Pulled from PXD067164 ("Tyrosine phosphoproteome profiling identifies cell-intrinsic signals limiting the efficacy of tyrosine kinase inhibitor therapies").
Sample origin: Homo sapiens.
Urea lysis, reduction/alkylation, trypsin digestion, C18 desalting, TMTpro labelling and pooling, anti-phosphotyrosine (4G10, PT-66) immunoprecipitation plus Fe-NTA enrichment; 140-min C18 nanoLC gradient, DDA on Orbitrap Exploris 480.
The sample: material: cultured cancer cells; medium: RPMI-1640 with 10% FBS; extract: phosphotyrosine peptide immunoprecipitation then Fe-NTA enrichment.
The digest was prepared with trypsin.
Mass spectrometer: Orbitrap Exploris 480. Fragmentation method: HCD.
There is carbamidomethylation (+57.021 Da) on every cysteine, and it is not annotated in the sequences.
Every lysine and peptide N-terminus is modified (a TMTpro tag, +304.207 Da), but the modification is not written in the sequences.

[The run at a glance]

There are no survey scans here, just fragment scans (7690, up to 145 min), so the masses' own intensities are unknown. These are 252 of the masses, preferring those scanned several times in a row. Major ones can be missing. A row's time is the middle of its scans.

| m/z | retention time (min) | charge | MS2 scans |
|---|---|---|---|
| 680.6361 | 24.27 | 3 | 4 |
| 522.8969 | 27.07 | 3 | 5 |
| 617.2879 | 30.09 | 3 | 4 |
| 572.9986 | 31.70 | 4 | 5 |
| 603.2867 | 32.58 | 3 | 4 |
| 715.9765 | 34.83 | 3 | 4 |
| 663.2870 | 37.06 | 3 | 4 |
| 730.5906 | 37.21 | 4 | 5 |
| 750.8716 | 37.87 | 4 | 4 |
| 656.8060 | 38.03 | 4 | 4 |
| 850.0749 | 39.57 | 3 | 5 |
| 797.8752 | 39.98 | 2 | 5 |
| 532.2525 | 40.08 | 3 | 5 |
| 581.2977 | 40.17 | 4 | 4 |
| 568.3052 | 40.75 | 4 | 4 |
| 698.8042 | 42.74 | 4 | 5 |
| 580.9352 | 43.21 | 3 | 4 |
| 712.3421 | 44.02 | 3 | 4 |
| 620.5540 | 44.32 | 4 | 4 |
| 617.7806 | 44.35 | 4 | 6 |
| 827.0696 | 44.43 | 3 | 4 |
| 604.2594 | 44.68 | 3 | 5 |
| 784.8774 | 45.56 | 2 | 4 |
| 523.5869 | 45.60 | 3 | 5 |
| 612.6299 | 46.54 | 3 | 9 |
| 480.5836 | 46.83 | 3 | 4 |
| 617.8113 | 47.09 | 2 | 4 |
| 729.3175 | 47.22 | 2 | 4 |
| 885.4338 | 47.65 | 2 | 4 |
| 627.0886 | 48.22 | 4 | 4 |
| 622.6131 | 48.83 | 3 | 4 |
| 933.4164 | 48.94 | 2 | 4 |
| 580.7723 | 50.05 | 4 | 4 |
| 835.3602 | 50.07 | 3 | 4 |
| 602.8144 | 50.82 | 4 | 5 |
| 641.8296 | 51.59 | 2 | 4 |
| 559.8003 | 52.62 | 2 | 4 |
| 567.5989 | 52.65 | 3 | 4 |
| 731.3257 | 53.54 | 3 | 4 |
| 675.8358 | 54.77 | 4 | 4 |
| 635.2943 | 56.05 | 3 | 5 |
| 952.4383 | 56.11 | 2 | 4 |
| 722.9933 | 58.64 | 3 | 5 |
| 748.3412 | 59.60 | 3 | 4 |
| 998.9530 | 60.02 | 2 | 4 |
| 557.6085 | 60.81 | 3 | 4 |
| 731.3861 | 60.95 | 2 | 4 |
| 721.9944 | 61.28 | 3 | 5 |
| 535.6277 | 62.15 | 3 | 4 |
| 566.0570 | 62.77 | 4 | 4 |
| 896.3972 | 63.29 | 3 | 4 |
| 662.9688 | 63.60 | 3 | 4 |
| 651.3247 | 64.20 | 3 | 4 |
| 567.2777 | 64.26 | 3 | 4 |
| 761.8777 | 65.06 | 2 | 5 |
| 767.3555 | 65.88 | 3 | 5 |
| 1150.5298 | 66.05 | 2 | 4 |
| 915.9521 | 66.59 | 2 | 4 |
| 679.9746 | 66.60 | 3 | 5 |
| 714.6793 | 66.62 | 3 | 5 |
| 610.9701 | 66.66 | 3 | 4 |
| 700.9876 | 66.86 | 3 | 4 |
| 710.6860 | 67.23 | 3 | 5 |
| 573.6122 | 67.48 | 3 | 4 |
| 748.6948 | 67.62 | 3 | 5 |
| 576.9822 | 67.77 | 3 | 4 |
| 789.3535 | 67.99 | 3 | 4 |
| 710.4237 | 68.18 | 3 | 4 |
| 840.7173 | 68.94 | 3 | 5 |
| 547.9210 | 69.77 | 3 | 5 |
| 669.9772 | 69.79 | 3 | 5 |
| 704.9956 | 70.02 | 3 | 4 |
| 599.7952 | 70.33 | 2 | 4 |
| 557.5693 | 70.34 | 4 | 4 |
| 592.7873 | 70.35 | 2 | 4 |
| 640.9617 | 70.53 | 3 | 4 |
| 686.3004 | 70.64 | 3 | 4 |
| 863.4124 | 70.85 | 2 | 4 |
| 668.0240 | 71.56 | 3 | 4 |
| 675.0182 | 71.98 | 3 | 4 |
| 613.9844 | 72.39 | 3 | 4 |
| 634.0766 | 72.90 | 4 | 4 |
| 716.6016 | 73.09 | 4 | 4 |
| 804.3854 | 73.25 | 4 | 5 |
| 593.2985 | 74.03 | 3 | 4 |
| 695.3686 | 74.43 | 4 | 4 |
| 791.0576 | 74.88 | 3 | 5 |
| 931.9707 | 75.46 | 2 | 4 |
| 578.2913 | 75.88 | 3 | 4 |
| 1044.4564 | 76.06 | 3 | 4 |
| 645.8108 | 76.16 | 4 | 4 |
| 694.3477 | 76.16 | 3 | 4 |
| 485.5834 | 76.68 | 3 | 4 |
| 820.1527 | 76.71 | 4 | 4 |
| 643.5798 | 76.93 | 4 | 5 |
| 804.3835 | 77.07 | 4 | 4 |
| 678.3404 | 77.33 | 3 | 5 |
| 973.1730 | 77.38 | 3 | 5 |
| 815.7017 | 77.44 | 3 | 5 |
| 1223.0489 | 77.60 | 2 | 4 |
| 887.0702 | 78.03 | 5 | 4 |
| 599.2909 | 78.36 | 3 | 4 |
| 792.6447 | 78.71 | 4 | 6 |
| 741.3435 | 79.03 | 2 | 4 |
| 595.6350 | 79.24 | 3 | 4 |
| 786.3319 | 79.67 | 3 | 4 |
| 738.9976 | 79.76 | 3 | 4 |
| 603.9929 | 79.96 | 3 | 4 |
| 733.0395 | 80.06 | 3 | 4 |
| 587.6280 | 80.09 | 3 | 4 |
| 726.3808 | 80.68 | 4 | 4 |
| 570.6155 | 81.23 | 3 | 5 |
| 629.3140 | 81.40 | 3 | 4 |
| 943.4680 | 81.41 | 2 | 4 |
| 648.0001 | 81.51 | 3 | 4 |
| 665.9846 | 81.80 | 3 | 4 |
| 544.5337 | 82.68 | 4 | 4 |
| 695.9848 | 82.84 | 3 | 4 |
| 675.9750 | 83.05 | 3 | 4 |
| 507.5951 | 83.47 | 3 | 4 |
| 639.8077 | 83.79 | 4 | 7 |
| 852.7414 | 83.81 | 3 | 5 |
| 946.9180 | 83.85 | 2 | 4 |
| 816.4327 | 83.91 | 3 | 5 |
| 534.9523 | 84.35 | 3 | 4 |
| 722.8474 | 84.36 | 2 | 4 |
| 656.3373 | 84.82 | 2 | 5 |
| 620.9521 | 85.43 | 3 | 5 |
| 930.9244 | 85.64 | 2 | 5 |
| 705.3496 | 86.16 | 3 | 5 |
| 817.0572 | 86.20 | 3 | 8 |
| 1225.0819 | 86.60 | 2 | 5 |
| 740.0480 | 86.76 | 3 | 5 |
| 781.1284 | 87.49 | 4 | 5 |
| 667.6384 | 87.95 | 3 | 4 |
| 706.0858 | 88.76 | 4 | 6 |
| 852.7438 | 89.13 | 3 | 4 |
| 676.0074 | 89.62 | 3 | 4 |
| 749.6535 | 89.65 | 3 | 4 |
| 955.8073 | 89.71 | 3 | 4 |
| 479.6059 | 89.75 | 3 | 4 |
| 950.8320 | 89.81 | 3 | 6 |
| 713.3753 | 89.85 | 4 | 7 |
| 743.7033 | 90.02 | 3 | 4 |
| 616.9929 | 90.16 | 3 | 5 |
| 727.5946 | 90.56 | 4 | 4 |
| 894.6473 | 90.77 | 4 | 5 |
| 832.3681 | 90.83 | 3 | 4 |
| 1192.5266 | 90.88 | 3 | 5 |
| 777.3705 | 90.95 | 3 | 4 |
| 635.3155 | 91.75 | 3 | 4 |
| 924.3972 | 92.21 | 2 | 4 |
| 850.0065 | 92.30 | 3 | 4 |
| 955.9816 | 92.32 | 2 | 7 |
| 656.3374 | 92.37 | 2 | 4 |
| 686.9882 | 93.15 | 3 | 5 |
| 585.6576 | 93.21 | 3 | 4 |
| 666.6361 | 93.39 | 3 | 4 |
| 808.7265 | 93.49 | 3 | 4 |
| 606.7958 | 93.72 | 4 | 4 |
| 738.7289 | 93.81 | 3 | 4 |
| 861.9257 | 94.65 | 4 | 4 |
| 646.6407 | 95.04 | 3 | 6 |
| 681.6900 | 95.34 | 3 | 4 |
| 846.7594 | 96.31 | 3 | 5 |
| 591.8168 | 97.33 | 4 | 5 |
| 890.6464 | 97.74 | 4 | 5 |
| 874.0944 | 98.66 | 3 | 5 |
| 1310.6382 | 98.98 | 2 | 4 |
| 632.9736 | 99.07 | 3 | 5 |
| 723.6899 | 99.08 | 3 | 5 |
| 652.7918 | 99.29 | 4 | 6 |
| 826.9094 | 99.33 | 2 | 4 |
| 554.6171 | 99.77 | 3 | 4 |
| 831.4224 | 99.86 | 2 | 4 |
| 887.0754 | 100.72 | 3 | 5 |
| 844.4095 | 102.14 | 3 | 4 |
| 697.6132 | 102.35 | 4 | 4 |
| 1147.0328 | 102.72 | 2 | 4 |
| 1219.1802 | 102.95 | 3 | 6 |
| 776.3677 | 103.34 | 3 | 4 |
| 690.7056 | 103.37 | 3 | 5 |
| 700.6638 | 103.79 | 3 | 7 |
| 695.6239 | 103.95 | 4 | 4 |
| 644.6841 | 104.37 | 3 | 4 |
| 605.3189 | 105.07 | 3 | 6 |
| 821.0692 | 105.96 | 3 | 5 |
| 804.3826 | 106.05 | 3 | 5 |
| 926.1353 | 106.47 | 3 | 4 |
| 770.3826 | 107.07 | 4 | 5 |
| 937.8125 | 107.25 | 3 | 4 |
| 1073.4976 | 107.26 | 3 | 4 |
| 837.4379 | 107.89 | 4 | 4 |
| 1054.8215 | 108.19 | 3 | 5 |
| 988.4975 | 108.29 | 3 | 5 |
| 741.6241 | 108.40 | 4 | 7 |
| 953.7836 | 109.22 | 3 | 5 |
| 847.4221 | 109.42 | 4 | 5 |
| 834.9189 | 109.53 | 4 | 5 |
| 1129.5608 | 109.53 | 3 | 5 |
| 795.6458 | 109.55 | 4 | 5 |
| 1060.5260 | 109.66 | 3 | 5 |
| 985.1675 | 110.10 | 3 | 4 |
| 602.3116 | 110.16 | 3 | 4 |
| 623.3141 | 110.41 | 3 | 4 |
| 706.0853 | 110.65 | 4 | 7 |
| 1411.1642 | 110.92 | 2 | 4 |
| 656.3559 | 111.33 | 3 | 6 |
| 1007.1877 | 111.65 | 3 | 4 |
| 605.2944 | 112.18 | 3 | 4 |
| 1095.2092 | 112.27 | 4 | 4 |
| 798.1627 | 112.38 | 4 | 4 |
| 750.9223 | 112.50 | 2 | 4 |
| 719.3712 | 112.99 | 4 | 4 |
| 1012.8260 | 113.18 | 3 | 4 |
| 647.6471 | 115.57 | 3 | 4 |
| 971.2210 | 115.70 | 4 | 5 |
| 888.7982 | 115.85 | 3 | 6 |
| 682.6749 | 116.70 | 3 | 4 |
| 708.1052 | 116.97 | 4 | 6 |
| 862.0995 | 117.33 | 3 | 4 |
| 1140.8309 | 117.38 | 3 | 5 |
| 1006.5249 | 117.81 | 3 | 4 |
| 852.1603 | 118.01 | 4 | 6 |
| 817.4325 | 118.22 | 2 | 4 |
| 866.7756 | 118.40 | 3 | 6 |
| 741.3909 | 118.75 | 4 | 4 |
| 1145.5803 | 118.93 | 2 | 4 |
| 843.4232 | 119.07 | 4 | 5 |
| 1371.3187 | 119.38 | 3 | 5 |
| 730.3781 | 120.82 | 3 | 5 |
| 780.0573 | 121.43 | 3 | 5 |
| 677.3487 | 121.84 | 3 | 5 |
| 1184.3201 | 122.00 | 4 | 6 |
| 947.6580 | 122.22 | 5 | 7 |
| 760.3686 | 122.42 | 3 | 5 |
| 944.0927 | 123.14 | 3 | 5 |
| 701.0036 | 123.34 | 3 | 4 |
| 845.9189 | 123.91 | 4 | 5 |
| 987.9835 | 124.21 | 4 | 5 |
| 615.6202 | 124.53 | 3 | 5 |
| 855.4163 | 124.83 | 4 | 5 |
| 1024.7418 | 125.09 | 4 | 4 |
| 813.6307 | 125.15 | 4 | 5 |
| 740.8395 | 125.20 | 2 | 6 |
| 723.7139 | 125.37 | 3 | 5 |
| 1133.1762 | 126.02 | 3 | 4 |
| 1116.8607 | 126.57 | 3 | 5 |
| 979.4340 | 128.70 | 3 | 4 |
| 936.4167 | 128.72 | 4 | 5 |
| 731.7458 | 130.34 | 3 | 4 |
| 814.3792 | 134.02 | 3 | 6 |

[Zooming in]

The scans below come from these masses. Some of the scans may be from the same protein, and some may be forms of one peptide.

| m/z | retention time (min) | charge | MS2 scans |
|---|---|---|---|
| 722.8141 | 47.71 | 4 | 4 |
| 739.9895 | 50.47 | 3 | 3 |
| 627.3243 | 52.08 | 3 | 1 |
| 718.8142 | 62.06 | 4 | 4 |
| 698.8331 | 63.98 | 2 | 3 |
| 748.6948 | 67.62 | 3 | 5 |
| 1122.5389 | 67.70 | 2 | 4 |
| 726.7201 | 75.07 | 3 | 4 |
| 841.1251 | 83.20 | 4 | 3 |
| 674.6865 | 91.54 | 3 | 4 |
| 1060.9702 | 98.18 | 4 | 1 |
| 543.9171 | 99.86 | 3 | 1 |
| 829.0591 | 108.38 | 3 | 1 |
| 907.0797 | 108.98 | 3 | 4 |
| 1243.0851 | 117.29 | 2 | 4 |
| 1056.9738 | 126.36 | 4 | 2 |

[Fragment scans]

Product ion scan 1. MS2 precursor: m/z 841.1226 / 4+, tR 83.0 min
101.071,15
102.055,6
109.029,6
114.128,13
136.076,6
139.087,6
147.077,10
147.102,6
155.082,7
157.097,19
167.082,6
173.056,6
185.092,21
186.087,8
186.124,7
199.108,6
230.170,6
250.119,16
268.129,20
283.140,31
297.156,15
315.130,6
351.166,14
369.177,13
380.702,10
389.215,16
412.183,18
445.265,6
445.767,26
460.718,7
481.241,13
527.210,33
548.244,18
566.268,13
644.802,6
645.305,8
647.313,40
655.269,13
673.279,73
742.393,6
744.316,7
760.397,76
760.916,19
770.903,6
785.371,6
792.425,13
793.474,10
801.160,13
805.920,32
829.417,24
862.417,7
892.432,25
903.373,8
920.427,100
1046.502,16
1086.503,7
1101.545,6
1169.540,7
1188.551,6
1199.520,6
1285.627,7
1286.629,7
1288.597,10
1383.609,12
Fragment annotation: y2 = 147.077 | y7 = 673.279 | y8 = 744.316 | b1 = 548.244 | b2 = 647.313 | b3 = 760.397 | b4 = 920.427 | y7-H2O = 655.269 | b3-H2O = 742.393 | b6-H2O = 1086.503 | b8-H3PO4 = 1288.597 | a4 = 892.432 | int PGQ = 283.140 | int PAQ = 297.156 | int GQE = 315.130 | int QPAD = 412.183 | int PSPAQ = 481.241 | int PGQED = 527.210 | Q immonium = 101.071 | E immonium = 102.055 | Y immonium = 136.076
First choice: Y(ph)VLCPSTT(ph)PSPAQPADRGSPAAPGQEDGA
ID confidence: tentative
Competing matches: Y(ph)VLCPS(ph)TTPSPAQPADRGSPAAPGQEDGA, speculative; Y(ph)VLCPST(ph)TPSPAQPADRGSPAAPGQEDGA, speculative
The doubt is over which residue is modified.
Protein: Tyrosine-protein kinase receptor UFO (AXL, P30530)

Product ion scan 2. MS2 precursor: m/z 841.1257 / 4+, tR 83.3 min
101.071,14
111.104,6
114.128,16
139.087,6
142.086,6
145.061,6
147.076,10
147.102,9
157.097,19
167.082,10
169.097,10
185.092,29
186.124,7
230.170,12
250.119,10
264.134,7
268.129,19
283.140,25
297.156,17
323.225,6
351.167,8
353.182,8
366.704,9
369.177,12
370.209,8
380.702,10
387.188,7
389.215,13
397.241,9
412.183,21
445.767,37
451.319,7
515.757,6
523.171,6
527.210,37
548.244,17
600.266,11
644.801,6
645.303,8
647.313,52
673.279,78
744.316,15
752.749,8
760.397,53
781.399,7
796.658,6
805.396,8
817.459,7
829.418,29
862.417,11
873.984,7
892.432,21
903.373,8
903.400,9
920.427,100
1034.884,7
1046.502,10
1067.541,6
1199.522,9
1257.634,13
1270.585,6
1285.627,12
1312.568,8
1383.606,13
Fragment annotation: y2 = 147.076 | y7 = 673.279 | y8 = 744.316 | b1 = 548.244 | b2 = 647.313 | b3 = 760.397 | b4 = 920.427 | a4 = 892.432 | int PGQ = 283.140 | int PAQ = 297.156 | int PSPA = 353.182 | int QPAD = 412.183 | int PGQED = 527.210 | Q immonium = 101.071
First choice: Y(ph)VLCPSTT(ph)PSPAQPADRGSPAAPGQEDGA
ID confidence: speculative
Competing matches: Y(ph)VLCPS(ph)TTPSPAQPADRGSPAAPGQEDGA, speculative; Y(ph)VLCPST(ph)TPSPAQPADRGSPAAPGQEDGA, speculative
The doubt is over which residue is modified.
Protein: Tyrosine-protein kinase receptor UFO (AXL, P30530)

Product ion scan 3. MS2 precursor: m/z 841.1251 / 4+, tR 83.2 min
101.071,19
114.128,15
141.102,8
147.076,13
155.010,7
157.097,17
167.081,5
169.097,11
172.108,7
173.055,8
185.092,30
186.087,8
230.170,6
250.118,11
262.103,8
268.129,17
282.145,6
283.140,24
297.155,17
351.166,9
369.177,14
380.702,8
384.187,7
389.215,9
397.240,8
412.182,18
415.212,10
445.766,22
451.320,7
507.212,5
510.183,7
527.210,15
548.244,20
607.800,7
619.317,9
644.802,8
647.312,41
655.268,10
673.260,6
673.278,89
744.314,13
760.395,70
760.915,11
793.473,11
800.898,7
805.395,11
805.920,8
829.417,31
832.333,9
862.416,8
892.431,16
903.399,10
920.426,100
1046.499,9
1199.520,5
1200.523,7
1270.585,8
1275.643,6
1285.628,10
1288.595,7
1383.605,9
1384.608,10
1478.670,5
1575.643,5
Fragment annotation: y2 = 147.076 | y3 = 262.103 | y7 = 673.278 | y8 = 744.314 | b1 = 548.244 | b2 = 647.312 | b3 = 760.395 | b4 = 920.426 | y7-H2O = 655.268 | b8-H3PO4 = 1288.595 | a2 = 619.317 | a4 = 892.431 | int PA-CO = 141.102 | int PS-CO = 157.097 | int PS-H2O = 167.081 | int PA = 169.097 | int DG = 173.055 | int PS = 185.092 | int GQ = 186.087 | int PSP = 282.145 | int PGQ = 283.140 | int PAQ = 297.155 | int SPAQ = 384.187 | int QPAD = 412.182 | int PGQED = 527.210 | Q immonium = 101.071
First choice: Y(ph)VLCPS(ph)TTPSPAQPADRGSPAAPGQEDGA
ID confidence: speculative
Competing matches: Y(ph)VLCPSTT(ph)PSPAQPADRGSPAAPGQEDGA, speculative; Y(ph)VLCPST(ph)TPSPAQPADRGSPAAPGQEDGA, speculative
The doubt is over which residue is modified.
Protein: Tyrosine-protein kinase receptor UFO (AXL, P30530)

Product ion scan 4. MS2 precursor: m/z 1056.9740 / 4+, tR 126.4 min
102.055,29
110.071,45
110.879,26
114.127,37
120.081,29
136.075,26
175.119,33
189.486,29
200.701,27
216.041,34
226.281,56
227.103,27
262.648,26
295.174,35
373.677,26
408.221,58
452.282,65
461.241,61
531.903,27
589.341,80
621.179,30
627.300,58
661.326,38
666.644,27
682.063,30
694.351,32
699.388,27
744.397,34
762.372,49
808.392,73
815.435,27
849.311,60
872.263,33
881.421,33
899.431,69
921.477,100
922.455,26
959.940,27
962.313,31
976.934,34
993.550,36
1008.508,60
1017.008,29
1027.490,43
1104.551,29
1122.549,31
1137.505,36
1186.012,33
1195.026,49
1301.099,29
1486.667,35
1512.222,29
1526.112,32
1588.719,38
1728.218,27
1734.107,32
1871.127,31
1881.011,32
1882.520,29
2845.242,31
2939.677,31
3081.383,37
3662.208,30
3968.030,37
Fragment annotation: y1 = 175.119 | y6 = 661.326 | y7 = 762.372 | y8 = 899.431 | y9 = 1027.490 | y13 = 1486.667 | y20^2+ = 1137.505 | b4 = 694.351 | b5 = 808.392 | b6 = 921.477 | b7 = 1008.508 | b8 = 1122.549 | y8-H2O = 881.421 | y21-NH3^2+ = 1186.012 | b5-CH4SO = 744.397 | b8-H2O = 1104.551 | E immonium = 102.055 | H immonium = 110.071 | Y immonium = 136.075 | Y(ph) immonium = 216.041
First choice: AM(ox)NGNLSNMY(ph)EVLNNNEESLTCGIEQHTGENVSR
ID confidence: good
Competing matches: none
Protein: Magnesium transporter NIPA2 (NIPA2, Q8N8Q9)

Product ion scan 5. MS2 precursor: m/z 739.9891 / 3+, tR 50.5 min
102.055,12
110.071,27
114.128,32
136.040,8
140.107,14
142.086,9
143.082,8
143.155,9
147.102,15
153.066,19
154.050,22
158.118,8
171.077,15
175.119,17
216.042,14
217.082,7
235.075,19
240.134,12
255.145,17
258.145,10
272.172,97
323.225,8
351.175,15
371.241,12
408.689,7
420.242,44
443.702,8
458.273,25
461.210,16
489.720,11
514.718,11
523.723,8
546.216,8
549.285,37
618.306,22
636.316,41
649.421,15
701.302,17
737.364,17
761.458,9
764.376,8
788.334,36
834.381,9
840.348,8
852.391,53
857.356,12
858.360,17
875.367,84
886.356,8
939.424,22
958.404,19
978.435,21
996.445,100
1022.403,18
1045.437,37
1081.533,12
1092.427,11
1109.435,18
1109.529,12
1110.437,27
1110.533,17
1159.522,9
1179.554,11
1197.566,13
Fragment annotation: y1 = 175.119 | y2 = 272.172 | y3 = 371.241 | y4 = 458.273 | y5 = 701.302 | y6 = 788.334 | y7 = 875.367 | y8 = 1022.403 | y9 = 1109.435 | b1 = 420.242 | b2 = 549.285 | b3 = 636.316 | b4 = 737.364 | b5 = 852.391 | b6 = 939.424 | b7 = 996.445 | b8 = 1109.529 | y2-NH3 = 255.145 | y7-H2O = 857.356 | y8-CH4SO = 958.404 | y9-CH4SO = 1045.437 | y9-H2O^2+ = 546.216 | b3-H2O = 618.306 | b5-H2O = 834.381 | b7-H2O = 978.435 | a8 = 1081.533 | int ES = 217.082 | int SM(ox) = 235.075 | int SGL-H2O = 240.134 | int SGL = 258.145 | E immonium = 102.055 | Y(ph) immonium = 216.042
First choice: DESTDSGLSM(ox)SSY(ph)SVPR
ID confidence: firm
Competing matches: none
Protein: Transcriptional coactivator YAP1 (YAP1, P46937)

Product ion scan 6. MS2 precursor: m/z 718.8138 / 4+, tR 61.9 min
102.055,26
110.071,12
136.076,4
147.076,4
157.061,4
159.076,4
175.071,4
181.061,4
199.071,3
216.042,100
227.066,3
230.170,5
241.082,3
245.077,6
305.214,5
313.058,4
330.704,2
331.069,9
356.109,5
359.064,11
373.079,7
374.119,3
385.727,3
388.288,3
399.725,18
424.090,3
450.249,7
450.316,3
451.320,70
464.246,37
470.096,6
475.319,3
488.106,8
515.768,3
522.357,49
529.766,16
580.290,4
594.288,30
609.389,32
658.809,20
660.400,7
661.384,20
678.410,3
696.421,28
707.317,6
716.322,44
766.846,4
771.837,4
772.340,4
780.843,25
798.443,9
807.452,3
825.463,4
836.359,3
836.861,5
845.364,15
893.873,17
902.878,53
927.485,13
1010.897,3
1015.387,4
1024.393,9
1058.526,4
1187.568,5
Fragment annotation: y1 = 451.320 | y2 = 522.357 | y3 = 609.389 | y4 = 696.421 | y5 = 825.463 | b2 = 475.319 | b4 = 661.384 | b5 = 798.443 | b5^2+ = 399.725 | b6 = 927.485 | b6^2+ = 464.246 | b7 = 1058.526 | b7^2+ = 529.766 | b8 = 1187.568 | b8^2+ = 594.288 | b9^2+ = 658.809 | b10^2+ = 716.322 | b11^2+ = 780.843 | b12^2+ = 845.364 | b13^2+ = 902.878 | b14^2+ = 1024.393 | y4-H2O = 678.410 | y5-H2O = 807.452 | b10-H2O^2+ = 707.317 | b11-H2O^2+ = 771.837 | b12-H2O^2+ = 836.359 | b13-H2O^2+ = 893.873 | b14-H2O^2+ = 1015.387 | int SS-CO = 147.076 | int SS-H2O = 157.061 | int SA = 159.076 | int SS = 175.071 | int ED-H2O = 227.066 | int ED = 245.077 | int DY(ph)-CO = 331.069 | int EED-H2O = 356.109 | int DY(ph) = 359.064 | int Y(ph)E = 373.079 | int EED = 374.119 | int EDY(ph)-H2O = 470.096 | int EDY(ph) = 488.106 | E immonium = 102.055 | H immonium = 110.071 | Y immonium = 136.076 | Y(ph) immonium = 216.042 | tag ion = 305.214 | b11-H2O^2+ isotope = 772.340 | b12-H2O^2+ isotope = 836.861
First choice: GLGEHEMEEDEEDY(ph)ESSAK
ID confidence: firm
Competing matches: none
Protein: Leucyl-cystinyl aminopeptidase (LNPEP, Q9UIQ6)

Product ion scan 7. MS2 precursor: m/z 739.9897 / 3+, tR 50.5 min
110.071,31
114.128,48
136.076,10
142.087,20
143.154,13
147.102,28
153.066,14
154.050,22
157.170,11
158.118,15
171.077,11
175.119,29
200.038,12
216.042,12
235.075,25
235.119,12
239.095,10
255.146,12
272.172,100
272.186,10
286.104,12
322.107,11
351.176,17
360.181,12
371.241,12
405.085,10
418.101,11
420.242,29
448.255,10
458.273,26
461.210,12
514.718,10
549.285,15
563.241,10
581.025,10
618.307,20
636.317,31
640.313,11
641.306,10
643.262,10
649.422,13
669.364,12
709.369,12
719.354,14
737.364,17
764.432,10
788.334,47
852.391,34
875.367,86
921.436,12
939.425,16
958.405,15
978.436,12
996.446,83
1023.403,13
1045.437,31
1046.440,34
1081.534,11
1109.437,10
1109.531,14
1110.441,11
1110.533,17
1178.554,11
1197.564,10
The same precursor as scan 5 and at about the same time. Shared peaks include that scan's b8, y1, y2, y3, y4, y6, y7 and y9.
Fragment annotation: y1 = 175.119 | y2 = 272.172 | y3 = 371.241 | y4 = 458.273 | y6 = 788.334 | y7 = 875.367 | y9 = 1109.437 | b1 = 420.242 | b2 = 549.285 | b3 = 636.317 | b4 = 737.364 | b5 = 852.391 | b6 = 939.425 | b7 = 996.446 | b8 = 1109.531 | y2-NH3 = 255.146 | y8-CH4SO = 958.405 | y9-CH4SO = 1045.437 | b3-H2O = 618.307 | b4-H2O = 719.354 | b7-H2O = 978.436 | b9-H2O = 1178.554 | a4 = 709.369 | a8 = 1081.534 | int SM(ox) = 235.075 | int SM(ox)S = 322.107 | int SSY(ph) = 418.101 | Y immonium = 136.076 | Y(ph) immonium = 216.042 | y9-CH4SO isotope = 1046.440 | y9 isotope = 1110.441 | b8 isotope = 1110.533
First choice: DESTDSGLSM(ox)SSY(ph)SVPR
ID confidence: firm
Competing matches: none
Protein: Transcriptional coactivator YAP1 (YAP1, P46937)

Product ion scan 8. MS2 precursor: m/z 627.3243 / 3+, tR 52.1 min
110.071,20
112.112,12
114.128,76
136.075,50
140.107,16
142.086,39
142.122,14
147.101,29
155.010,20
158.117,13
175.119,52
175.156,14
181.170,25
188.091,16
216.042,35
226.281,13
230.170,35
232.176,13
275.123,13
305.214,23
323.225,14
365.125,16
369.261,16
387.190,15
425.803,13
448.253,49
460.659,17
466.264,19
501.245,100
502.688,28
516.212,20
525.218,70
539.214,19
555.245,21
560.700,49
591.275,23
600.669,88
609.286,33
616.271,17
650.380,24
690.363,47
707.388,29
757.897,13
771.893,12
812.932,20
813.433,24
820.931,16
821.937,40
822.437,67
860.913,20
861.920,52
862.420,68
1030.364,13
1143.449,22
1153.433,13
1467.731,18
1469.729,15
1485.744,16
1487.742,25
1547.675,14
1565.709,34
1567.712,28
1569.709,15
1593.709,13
Fragment annotation: y1 = 175.119 | y3 = 501.245 | y4 = 616.271 | y7 = 1030.364 | y8 = 1143.449 | b1^2+ = 369.261 | b2^2+ = 425.803 | b6^2+ = 690.363 | b7^2+ = 771.893 | Y immonium = 136.075 | Y(ph) immonium = 216.042 | tag ion = 305.214
First choice: KIY(ph)NGDYYR
ID confidence: firm
Competing matches: none
Protein: Tyrosine-protein kinase receptor UFO (AXL, P30530)

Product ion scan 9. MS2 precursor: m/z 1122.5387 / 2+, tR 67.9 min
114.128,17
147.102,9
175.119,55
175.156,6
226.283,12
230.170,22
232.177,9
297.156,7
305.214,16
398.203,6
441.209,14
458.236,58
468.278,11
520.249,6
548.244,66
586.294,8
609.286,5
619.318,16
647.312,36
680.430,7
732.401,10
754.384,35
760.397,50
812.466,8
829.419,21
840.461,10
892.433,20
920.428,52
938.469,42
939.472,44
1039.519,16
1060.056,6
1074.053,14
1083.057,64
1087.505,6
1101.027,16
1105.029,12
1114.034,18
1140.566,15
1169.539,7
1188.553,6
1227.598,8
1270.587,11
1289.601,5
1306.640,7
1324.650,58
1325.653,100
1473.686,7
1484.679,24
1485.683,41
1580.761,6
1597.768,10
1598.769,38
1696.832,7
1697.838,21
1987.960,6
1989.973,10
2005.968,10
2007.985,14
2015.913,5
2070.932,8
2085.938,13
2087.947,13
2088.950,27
Fragment annotation: y1 = 175.119 | y4 = 458.236 | y5 = 586.294 | y7 = 754.384 | y9 = 938.469 | y10 = 1039.519 | y11 = 1140.566 | y12 = 1227.598 | y13 = 1324.650 | y14 = 1484.679 | y15 = 1597.768 | y16 = 1696.832 | b1 = 548.244 | b2 = 647.312 | b3 = 760.397 | b4 = 920.428 | y4-NH3 = 441.209 | y13-H2O = 1306.640 | a1 = 520.249 | a2 = 619.318 | a3 = 732.401 | a4 = 892.433 | precursor-NH3^2+ = 1114.034 | int PAQ = 297.156 | tag ion = 305.214 | y9 isotope = 939.472 | y14 isotope = 1485.683
First choice: Y(ph)VLCPSTTPSPAQPADR
ID confidence: firm
Competing matches: none
Protein: Tyrosine-protein kinase receptor UFO (AXL, P30530)

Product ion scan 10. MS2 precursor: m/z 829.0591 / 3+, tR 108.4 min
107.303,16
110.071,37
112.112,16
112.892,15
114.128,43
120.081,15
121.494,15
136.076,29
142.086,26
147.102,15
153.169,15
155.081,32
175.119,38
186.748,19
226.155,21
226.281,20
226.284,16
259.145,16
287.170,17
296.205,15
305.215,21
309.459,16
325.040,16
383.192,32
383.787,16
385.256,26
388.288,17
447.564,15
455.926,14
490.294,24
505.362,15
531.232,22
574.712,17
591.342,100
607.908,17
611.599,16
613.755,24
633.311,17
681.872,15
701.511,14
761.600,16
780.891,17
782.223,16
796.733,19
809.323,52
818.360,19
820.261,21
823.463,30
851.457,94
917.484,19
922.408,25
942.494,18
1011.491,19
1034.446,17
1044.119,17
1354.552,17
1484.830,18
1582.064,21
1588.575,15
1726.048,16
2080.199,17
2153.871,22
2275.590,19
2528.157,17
Fragment annotation: y1 = 175.119 | y3 = 531.232 | y5 = 809.323 | y6 = 922.408 | b2 = 490.294 | b3 = 591.342 | b5 = 851.457 | a5 = 823.463 | int PGVE = 383.192 | Y immonium = 136.076 | tag ion = 305.215
First choice: GQTPYPGVENSEIYDY(ph)LR
ID confidence: good
Competing matches: none
Protein: Tyrosine-protein kinase receptor UFO (AXL, P30530)

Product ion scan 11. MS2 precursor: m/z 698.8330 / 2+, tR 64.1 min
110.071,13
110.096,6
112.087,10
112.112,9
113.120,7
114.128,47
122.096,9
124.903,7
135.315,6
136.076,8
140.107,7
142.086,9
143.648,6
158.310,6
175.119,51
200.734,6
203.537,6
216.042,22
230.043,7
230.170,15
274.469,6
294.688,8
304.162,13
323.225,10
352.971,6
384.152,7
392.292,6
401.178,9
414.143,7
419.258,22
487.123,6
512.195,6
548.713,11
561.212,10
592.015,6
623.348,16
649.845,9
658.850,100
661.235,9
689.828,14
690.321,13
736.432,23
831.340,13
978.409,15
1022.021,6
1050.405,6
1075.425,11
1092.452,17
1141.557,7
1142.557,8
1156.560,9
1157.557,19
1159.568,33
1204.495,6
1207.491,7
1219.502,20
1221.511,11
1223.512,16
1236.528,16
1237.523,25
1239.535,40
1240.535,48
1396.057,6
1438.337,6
Fragment annotation: y1 = 175.119 | y2 = 304.162 | y4 = 661.235 | y6 = 831.340 | y7 = 978.409 | b1 = 419.258 | b3 = 623.348 | b4 = 736.432 | y3-NH3 = 401.178 | precursor-H3PO4^2+ = 649.845 | precursor-H2O^2+ = 689.828 | precursor-NH3^2+ = 690.321 | int GLY(ph) = 414.143 | int Y(ph)NE = 487.123 | int FGLY(ph) = 561.212 | R-NH3 immonium = 112.087 | Y immonium = 136.076 | Y(ph) immonium = 216.042
First choice: NFGLY(ph)NER
ID confidence: firm
Competing matches: none
Protein: Aspartate aminotransferase, cytoplasmic (GOT1, P17174)

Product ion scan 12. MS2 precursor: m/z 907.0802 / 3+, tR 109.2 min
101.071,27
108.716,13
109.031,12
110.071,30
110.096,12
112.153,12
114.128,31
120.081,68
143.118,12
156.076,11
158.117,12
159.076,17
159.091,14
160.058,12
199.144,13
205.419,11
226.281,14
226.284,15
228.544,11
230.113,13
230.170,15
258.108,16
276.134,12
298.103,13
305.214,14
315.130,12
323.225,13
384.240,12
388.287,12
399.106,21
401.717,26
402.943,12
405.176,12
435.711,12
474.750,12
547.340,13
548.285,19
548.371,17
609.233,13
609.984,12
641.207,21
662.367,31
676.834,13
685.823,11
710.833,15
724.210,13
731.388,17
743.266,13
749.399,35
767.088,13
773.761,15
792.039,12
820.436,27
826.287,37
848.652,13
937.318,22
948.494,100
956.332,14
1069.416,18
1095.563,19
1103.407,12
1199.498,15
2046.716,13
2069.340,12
Fragment annotation: y1 = 156.076 | y2 = 399.106 | y4 = 641.207 | y6 = 826.287 | b2 = 547.340 | b3 = 662.367 | b4 = 749.399 | b5 = 820.436 | b6 = 948.494 | b7 = 1095.563 | y7-H2O = 937.318 | b4-H2O = 731.388 | int QEG = 315.130 | int FQE = 405.176 | Q immonium = 101.071 | H immonium = 110.071 | F immonium = 120.081 | tag ion = 305.214
First choice: ELDSAQFQEGLELEGQNQY(ph)H
ID confidence: firm
Competing matches: none
Protein: Osmosensitive cation channel TMEM63C (TMEM63C, Q9P1W3)

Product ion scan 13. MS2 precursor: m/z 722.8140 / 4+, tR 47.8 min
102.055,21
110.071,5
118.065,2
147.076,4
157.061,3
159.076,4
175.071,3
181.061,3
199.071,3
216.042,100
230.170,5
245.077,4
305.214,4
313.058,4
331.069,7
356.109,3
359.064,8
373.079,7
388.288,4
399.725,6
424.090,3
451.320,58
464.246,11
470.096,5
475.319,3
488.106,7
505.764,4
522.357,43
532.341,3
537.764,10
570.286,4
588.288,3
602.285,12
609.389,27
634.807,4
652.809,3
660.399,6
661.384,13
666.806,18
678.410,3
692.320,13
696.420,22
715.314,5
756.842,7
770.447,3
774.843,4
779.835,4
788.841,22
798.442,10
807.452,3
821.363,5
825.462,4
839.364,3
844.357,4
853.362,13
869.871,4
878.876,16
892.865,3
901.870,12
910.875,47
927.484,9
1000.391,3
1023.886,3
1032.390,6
Against scan 6, the neutral mass is about 16.00 Da heavier. The peaks in common include that scan's b5^2+, b6, b6^2+, y1, y2, y3, y4 and y5. Moved by the same mass, divided by the ion's charge: scan 6's b7^2+ to 537.764, b8^2+ to 602.285, b9^2+ to 666.806, b11^2+ to 788.841, b12^2+ to 853.362.
Fragment annotation: y1 = 451.320 | y2 = 522.357 | y3 = 609.389 | y4 = 696.420 | y5 = 825.462 | b2 = 475.319 | b3 = 532.341 | b4 = 661.384 | b5 = 798.442 | b5^2+ = 399.725 | b6 = 927.484 | b6^2+ = 464.246 | b7^2+ = 537.764 | b8^2+ = 602.285 | b9^2+ = 666.806 | b11^2+ = 788.841 | b12^2+ = 853.362 | b13^2+ = 910.875 | b14^2+ = 1032.390 | y4-H2O = 678.410 | y5-H2O = 807.452 | b10-H2O^2+ = 715.314 | b11-H2O^2+ = 779.835 | b12-H2O^2+ = 844.357 | b13-H2O^2+ = 901.870 | a5 = 770.447 | int SS-CO = 147.076 | int SS-H2O = 157.061 | int SA = 159.076 | int SS = 175.071 | int ED = 245.077 | int DY(ph)-CO = 331.069 | int DY(ph) = 359.064 | int Y(ph)E = 373.079 | int EDY(ph)-H2O = 470.096 | int EDY(ph) = 488.106 | E immonium = 102.055 | H immonium = 110.071 | Y(ph) immonium = 216.042 | tag ion = 305.214
First choice: GLGEHEM(ox)EEDEEDY(ph)ESSAK
ID confidence: firm
Competing matches: none
Protein: Leucyl-cystinyl aminopeptidase (LNPEP, Q9UIQ6)

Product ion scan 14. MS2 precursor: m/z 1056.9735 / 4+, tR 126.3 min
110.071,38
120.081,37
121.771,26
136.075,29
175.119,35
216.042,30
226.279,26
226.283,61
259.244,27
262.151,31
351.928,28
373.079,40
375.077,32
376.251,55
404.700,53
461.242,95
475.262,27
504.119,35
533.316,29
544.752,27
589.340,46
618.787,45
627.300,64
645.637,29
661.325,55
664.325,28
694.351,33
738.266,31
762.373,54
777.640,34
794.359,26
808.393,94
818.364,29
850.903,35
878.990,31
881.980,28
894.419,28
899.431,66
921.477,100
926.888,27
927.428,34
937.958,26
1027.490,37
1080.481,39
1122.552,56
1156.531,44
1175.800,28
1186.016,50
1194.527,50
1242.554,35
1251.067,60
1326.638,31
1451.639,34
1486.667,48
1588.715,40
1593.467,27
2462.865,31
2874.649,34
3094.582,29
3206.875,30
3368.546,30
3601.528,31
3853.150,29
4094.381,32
The same precursor as scan 4 and at about the same time. The peaks in common include scan 4's b6, b8, y1, y6, y7, y8, y9 and y13.
Fragment annotation: y1 = 175.119 | y2 = 262.151 | y4 = 475.262 | y6 = 661.325 | y7 = 762.373 | y8 = 899.431 | y9 = 1027.490 | y10 = 1156.531 | y12 = 1326.638 | y13 = 1486.667 | y14^2+ = 794.359 | y15^2+ = 850.903 | y16^2+ = 894.419 | y19^2+ = 1080.481 | y21^2+ = 1194.527 | y22^2+ = 1251.067 | b1 = 376.251 | b4 = 694.351 | b5 = 808.393 | b6 = 921.477 | b8 = 1122.552 | y21-NH3^2+ = 1186.016 | y22-NH3^2+ = 1242.554 | int Y(ph)E = 373.079 | int MY(ph) = 375.077 | int MY(ph)E = 504.119 | H immonium = 110.071 | Y immonium = 136.075 | Y(ph) immonium = 216.042
First choice: AM(ox)NGNLSNMY(ph)EVLNNNEESLTCGIEQHTGENVSR
ID confidence: firm
Competing matches: none
Protein: Magnesium transporter NIPA2 (NIPA2, Q8N8Q9)

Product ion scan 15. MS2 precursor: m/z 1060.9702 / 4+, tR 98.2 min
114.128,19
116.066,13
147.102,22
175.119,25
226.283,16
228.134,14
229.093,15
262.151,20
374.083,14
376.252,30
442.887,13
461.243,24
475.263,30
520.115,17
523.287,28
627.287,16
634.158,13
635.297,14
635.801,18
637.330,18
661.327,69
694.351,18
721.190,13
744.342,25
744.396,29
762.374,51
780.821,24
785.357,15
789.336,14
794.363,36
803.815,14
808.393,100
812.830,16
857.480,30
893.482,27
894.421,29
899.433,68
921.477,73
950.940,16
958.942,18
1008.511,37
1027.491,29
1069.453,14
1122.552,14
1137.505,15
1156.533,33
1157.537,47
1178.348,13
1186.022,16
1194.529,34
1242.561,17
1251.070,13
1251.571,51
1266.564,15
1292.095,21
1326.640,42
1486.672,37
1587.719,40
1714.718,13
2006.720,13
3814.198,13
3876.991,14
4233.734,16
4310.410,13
Against scan 4, this peptide measures about 15.98 Da heavier. Recurring here: that scan's b8, y1, y6, y7, y8, y9, y13 and y20^2+.
Fragment annotation: y1 = 175.119 | y2 = 262.151 | y4 = 475.263 | y6 = 661.327 | y7 = 762.374 | y8 = 899.433 | y9 = 1027.491 | y10 = 1156.533 | y12 = 1326.640 | y12^3+ = 442.887 | y13 = 1486.672 | y14 = 1587.719 | y14^2+ = 794.363 | y16^2+ = 894.421 | y17^2+ = 958.942 | y20^2+ = 1137.505 | y21^2+ = 1194.529 | y22^2+ = 1251.070 | b1 = 376.252 | b2 = 523.287 | b3 = 637.330 | b4 = 694.351 | b5 = 808.393 | b6 = 921.477 | b7 = 1008.511 | b8 = 1122.552 | y14-H2O^2+ = 785.357 | y21-NH3^2+ = 1186.022 | y22-NH3^2+ = 1242.561 | y23-NH3^2+ = 1292.095 | b5-CH4SO = 744.396 | b6-CH4SO = 857.480 | b9-H2O = 1251.571 | a6 = 893.482 | int NL = 228.134 | int NN = 229.093 | int M(ox)Y(ph)E = 520.115 | int NM(ox)Y(ph)E = 634.158 | y10 isotope = 1157.537
First choice: AM(ox)NGNLSNM(ox)Y(ph)EVLNNNEESLTCGIEQHTGENVSR
ID confidence: firm
Competing matches: none
Protein: Magnesium transporter NIPA2 (NIPA2, Q8N8Q9)

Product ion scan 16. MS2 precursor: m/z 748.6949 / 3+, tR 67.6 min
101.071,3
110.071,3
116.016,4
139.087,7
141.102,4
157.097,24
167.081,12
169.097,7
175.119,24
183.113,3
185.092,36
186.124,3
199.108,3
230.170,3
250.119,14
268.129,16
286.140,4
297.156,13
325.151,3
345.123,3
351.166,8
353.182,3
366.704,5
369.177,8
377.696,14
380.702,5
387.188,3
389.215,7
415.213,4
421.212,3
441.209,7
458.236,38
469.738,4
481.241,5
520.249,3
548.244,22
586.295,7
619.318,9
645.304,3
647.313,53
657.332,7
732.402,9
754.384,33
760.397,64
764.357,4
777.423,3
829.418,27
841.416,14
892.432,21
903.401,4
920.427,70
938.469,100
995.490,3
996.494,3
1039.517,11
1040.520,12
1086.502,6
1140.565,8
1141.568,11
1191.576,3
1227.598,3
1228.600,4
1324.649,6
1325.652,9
The same neutral mass as scan 9, in a different charge state and at about the same time. The peaks in common include that scan's y4, y5, y7, y9, y10, y11, y12 and y13.
Fragment annotation: y1 = 175.119 | y4 = 458.236 | y5 = 586.295 | y6 = 657.332 | y7 = 754.384 | y7^2+ = 377.696 | y8 = 841.416 | y8^2+ = 421.212 | y9 = 938.469 | y9^2+ = 469.738 | y10 = 1039.517 | y11 = 1140.565 | y12 = 1227.598 | y13 = 1324.649 | b1 = 548.244 | b2 = 647.313 | b3 = 760.397 | b4 = 920.427 | y4-NH3 = 441.209 | b6-H2O = 1086.502 | a1 = 520.249 | a2 = 619.318 | a3 = 732.402 | a4 = 892.432 | int PA-CO = 141.102 | int PS-CO = 157.097 | int PS-H2O = 167.081 | int PA = 169.097 | int PS = 185.092 | int TP = 199.108 | int PST-H2O = 268.129 | int PST = 286.140 | int PAQ = 297.156 | int CPS = 345.123 | int PSPA = 353.182 | int PSTT = 387.188 | int PSPAQ = 481.241 | Q immonium = 101.071 | y10 isotope = 1040.520 | y11 isotope = 1141.568 | y12 isotope = 1228.600
First choice: Y(ph)VLCPSTTPSPAQPADR
ID confidence: firm
Competing matches: none
Protein: Tyrosine-protein kinase receptor UFO (AXL, P30530)

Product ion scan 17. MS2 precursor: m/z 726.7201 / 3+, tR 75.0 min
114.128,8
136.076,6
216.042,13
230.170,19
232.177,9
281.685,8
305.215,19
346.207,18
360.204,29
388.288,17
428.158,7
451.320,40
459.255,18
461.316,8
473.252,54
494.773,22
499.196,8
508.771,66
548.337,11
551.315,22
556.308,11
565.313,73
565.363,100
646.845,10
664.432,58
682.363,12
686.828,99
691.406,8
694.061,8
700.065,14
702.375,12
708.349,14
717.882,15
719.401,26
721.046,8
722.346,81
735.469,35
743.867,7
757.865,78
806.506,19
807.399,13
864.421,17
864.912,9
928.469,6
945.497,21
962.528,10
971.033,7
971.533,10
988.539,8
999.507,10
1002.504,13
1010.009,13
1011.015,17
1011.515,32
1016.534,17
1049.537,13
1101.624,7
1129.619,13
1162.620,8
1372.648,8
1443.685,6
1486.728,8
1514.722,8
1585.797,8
Fragment annotation: y1 = 451.320 | y2 = 565.363 | y3 = 664.432 | y4 = 735.469 | y5 = 806.506 | y6 = 1049.537 | y7 = 1162.620 | b1 = 461.316 | b3 = 719.401 | b3^2+ = 360.204 | b5 = 945.497 | b5^2+ = 473.252 | b6 = 1016.534 | b6^2+ = 508.771 | b7 = 1129.619 | b7^2+ = 565.313 | b8 = 1372.648 | b8^2+ = 686.828 | b9 = 1443.685 | b9^2+ = 722.346 | b10 = 1514.722 | b10^2+ = 757.865 | b11^2+ = 807.399 | b12^2+ = 864.421 | y2-NH3 = 548.337 | b3-NH3 = 702.375 | b5-NH3 = 928.469 | b6-NH3 = 999.507 | b7-H2O^2+ = 556.308 | a3 = 691.406 | a6 = 988.539 | a7 = 1101.624 | a10 = 1486.728 | precursor-H3PO4^3+ = 694.061 | precursor-NH3^3+ = 721.046 | int ALY(ph) = 428.158 | int ALY(ph)A = 499.196 | Y immonium = 136.076 | Y(ph) immonium = 216.042 | tag ion = 305.215
First choice: REEPEALY(ph)AAVNK
ID confidence: firm
Competing matches: none
Protein: Intersectin-2 (ITSN2, Q9NZM3)

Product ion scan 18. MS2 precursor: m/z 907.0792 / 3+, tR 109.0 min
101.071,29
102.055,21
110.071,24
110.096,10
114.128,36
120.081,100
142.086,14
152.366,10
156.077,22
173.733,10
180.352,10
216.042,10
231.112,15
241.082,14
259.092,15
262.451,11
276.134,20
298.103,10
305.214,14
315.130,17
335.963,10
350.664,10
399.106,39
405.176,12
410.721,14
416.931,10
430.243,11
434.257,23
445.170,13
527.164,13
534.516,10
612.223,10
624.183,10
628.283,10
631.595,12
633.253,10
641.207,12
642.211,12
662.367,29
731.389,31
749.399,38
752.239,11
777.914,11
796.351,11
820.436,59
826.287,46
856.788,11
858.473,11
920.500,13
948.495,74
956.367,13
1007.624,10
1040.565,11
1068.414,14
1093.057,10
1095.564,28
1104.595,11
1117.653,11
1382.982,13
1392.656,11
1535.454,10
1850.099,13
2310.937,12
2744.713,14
The same precursor as scan 12 and at about the same time. Shared peaks include that scan's b4, b5, b6, b7, y1, y2, y4 and y6.
Fragment annotation: y1 = 156.077 | y2 = 399.106 | y3 = 527.164 | y4 = 641.207 | y6 = 826.287 | y8 = 1068.414 | b1 = 434.257 | b3 = 662.367 | b4 = 749.399 | b5 = 820.436 | b6 = 948.495 | b7 = 1095.564 | y4-NH3 = 624.183 | y5-NH3 = 752.239 | b4-H2O = 731.389 | b10-NH3 = 1392.656 | a6 = 920.500 | int QF = 276.134 | int QEG = 315.130 | int FQE = 405.176 | Q immonium = 101.071 | E immonium = 102.055 | H immonium = 110.071 | F immonium = 120.081 | Y(ph) immonium = 216.042 | tag ion = 305.214
First choice: ELDSAQFQEGLELEGQNQY(ph)H
ID confidence: firm
Competing matches: none
Protein: Osmosensitive cation channel TMEM63C (TMEM63C, Q9P1W3)

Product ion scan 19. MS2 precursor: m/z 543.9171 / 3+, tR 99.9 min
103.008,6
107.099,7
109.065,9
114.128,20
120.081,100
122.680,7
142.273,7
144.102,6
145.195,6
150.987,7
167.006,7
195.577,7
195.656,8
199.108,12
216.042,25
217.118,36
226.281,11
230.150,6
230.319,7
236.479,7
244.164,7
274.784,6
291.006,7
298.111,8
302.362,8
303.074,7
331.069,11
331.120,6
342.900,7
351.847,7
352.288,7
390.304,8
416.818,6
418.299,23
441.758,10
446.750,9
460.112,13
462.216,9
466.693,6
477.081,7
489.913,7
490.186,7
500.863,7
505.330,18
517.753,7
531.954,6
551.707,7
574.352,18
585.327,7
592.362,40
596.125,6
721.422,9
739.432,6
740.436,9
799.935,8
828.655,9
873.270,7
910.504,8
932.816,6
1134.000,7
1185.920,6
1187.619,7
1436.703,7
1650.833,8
Fragment annotation: y2 = 217.118 | b1 = 418.299 | b2 = 505.330 | b3 = 592.362 | b4 = 739.432 | y2-H2O = 199.108 | b3-H2O = 574.352 | b4-H2O = 721.422 | a1 = 390.304 | int SY(ph)E = 460.112 | F immonium = 120.081 | Y(ph) immonium = 216.042
First choice: LSSFTSY(ph)ENPT
ID confidence: tentative
Competing matches: LSSFTS(ph)YENPT, speculative; LSSFT(ph)SYENPT, speculative
The doubt is over which residue is modified.
Protein: Protein-tyrosine kinase 6 (PTK6, Q13882)

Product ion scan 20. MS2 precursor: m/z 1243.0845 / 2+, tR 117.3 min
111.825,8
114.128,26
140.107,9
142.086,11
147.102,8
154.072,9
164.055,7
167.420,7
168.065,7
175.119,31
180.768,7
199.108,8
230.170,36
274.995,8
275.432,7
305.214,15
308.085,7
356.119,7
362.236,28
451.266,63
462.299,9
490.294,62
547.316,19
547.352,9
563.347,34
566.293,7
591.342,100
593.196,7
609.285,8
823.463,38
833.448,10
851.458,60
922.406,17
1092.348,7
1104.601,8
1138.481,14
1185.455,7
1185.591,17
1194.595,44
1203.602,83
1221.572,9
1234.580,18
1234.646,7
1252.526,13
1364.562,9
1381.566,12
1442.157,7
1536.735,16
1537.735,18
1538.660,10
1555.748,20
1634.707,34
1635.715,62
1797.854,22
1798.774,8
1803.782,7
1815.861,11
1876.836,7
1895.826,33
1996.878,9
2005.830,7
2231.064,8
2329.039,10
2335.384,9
Same neutral mass as scan 10, in a different charge state, but 9 min later. A modification may sit on another residue here, which would move the fragments between the two sites. Recurring here: scan 10's b2, b3, b5, y1 and y6.
Fragment annotation: y1 = 175.119 | y3 = 451.266 | y4 = 566.293 | y6 = 922.406 | y8 = 1138.481 | y9 = 1252.526 | y10 = 1381.566 | y13 = 1634.707 | b1 = 362.236 | b2 = 490.294 | b3 = 591.342 | b5 = 851.458 | b8 = 1104.601 | b5-H2O = 833.448 | a2 = 462.299 | a3 = 563.347 | a5 = 823.463 | precursor-NH3^2+ = 1234.580 | int TP = 199.108 | tag ion = 305.214 | y13 isotope = 1635.715
First choice: GQTPYPGVENSEIY(ph)DYLR
ID confidence: firm
Competing matches: none
Protein: Tyrosine-protein kinase receptor UFO (AXL, P30530)

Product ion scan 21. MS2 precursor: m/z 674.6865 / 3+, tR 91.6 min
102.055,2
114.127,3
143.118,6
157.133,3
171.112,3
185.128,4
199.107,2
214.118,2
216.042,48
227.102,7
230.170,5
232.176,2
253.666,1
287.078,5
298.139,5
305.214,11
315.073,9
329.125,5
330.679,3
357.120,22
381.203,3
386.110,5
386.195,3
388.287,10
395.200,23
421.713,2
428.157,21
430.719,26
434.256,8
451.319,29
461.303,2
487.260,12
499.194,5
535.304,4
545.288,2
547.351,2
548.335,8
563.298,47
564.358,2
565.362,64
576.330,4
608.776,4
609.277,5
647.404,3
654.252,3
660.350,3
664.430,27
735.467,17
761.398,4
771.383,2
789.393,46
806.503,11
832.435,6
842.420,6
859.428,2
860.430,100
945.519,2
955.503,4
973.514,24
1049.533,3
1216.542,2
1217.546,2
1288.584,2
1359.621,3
Against scan 17, this peptide measures about 156.10 Da lighter. The peaks in common include that scan's y1, y2, y3, y4, y5 and y6. Shifted by that mass: that scan's b3 to 563.298 (b2 here), b5 to 789.393 (b4 here), b6 to 860.430 (b5 here), b7 to 973.514 (b6 here), b8 to 1216.542 (b7 here).
Fragment annotation: y1 = 451.319 | y2 = 565.362 | y3 = 664.430 | y4 = 735.467 | y5 = 806.503 | y6 = 1049.533 | b1 = 434.256 | b2 = 563.298 | b3 = 660.350 | b4 = 789.393 | b5 = 860.430 | b6 = 973.514 | b7 = 1216.542 | y2-H2O = 547.351 | y2-NH3 = 548.335 | y3-NH3 = 647.404 | b2-H2O = 545.288 | b4-H2O = 771.383 | b5-H2O = 842.420 | b6-H2O = 955.503 | a2 = 535.304 | a4 = 761.398 | a5 = 832.435 | a6 = 945.519 | int AV-CO = 143.118 | int AL-CO = 157.133 | int AV = 171.112 | int AL = 185.128 | int EP-CO = 199.107 | int VN = 214.118 | int EP = 227.102 | int Y(ph)A-CO = 287.078 | int PEA = 298.139 | int Y(ph)A = 315.073 | int LY(ph)-CO = 329.125 | int LY(ph) = 357.120 | int Y(ph)AA = 386.110 | int ALY(ph) = 428.157 | int ALY(ph)A = 499.194 | int PEALY(ph) = 654.252 | E immonium = 102.055 | Y(ph) immonium = 216.042 | tag ion = 305.214 | b7 isotope = 1217.546
First choice: EEPEALY(ph)AAVNK
ID confidence: firm
Competing matches: none
Protein: Intersectin-2 (ITSN2, Q9NZM3)

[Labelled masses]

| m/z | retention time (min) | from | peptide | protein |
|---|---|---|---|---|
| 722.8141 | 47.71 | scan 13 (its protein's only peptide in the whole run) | GLGEHEM(ox)EEDEEDY(ph)ESSAK | LNPEP (rests on one peptide) |
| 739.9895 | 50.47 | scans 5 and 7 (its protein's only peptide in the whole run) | DESTDSGLSM(ox)SSY(ph)SVPR | YAP1 (rests on one peptide) |
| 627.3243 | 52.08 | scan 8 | KIY(ph)NGDYYR | AXL |
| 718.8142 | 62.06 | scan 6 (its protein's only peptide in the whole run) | GLGEHEMEEDEEDY(ph)ESSAK | LNPEP (rests on one peptide) |
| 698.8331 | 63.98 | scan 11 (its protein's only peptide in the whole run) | NFGLY(ph)NER | GOT1 (rests on one peptide) |
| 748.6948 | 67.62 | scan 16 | Y(ph)VLCPSTTPSPAQPADR | AXL |
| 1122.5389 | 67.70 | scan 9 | Y(ph)VLCPSTTPSPAQPADR | AXL |
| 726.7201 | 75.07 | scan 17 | REEPEALY(ph)AAVNK | ITSN2 |
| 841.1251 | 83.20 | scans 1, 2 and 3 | Y(ph)VLCPSTT(ph)PSPAQPADRGSPAAPGQEDGA (site uncertain) | AXL |
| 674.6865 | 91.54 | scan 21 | EEPEALY(ph)AAVNK | ITSN2 |
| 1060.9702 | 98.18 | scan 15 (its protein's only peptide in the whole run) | AM(ox)NGNLSNM(ox)Y(ph)EVLNNNEESLTCGIEQHTGENVSR | NIPA2 (rests on one peptide) |
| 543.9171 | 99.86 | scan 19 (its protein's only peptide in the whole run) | LSSFTSY(ph)ENPT (site uncertain) | PTK6 (rests on one peptide) |
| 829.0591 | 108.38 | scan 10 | GQTPYPGVENSEIYDY(ph)LR | AXL |
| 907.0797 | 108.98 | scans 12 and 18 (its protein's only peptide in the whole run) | ELDSAQFQEGLELEGQNQY(ph)H | TMEM63C (rests on one peptide) |
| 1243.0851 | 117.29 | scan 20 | GQTPYPGVENSEIY(ph)DYLR | AXL |
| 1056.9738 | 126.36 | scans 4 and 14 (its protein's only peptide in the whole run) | AM(ox)NGNLSNMY(ph)EVLNNNEESLTCGIEQHTGENVSR | NIPA2 (rests on one peptide) |

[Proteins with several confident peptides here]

- Scans 1, 2, 3, 8, 9, 10, 16 and 20: 4 peptides of Tyrosine-protein kinase receptor UFO (AXL, P30530). These scans cover residues 696-704, 746-763 and 866-894 of its 894 residues.
- Scans 17 and 21: 2 peptides of Intersectin-2 (ITSN2, Q9NZM3). These scans cover residues 961-973 of its 1697 residues.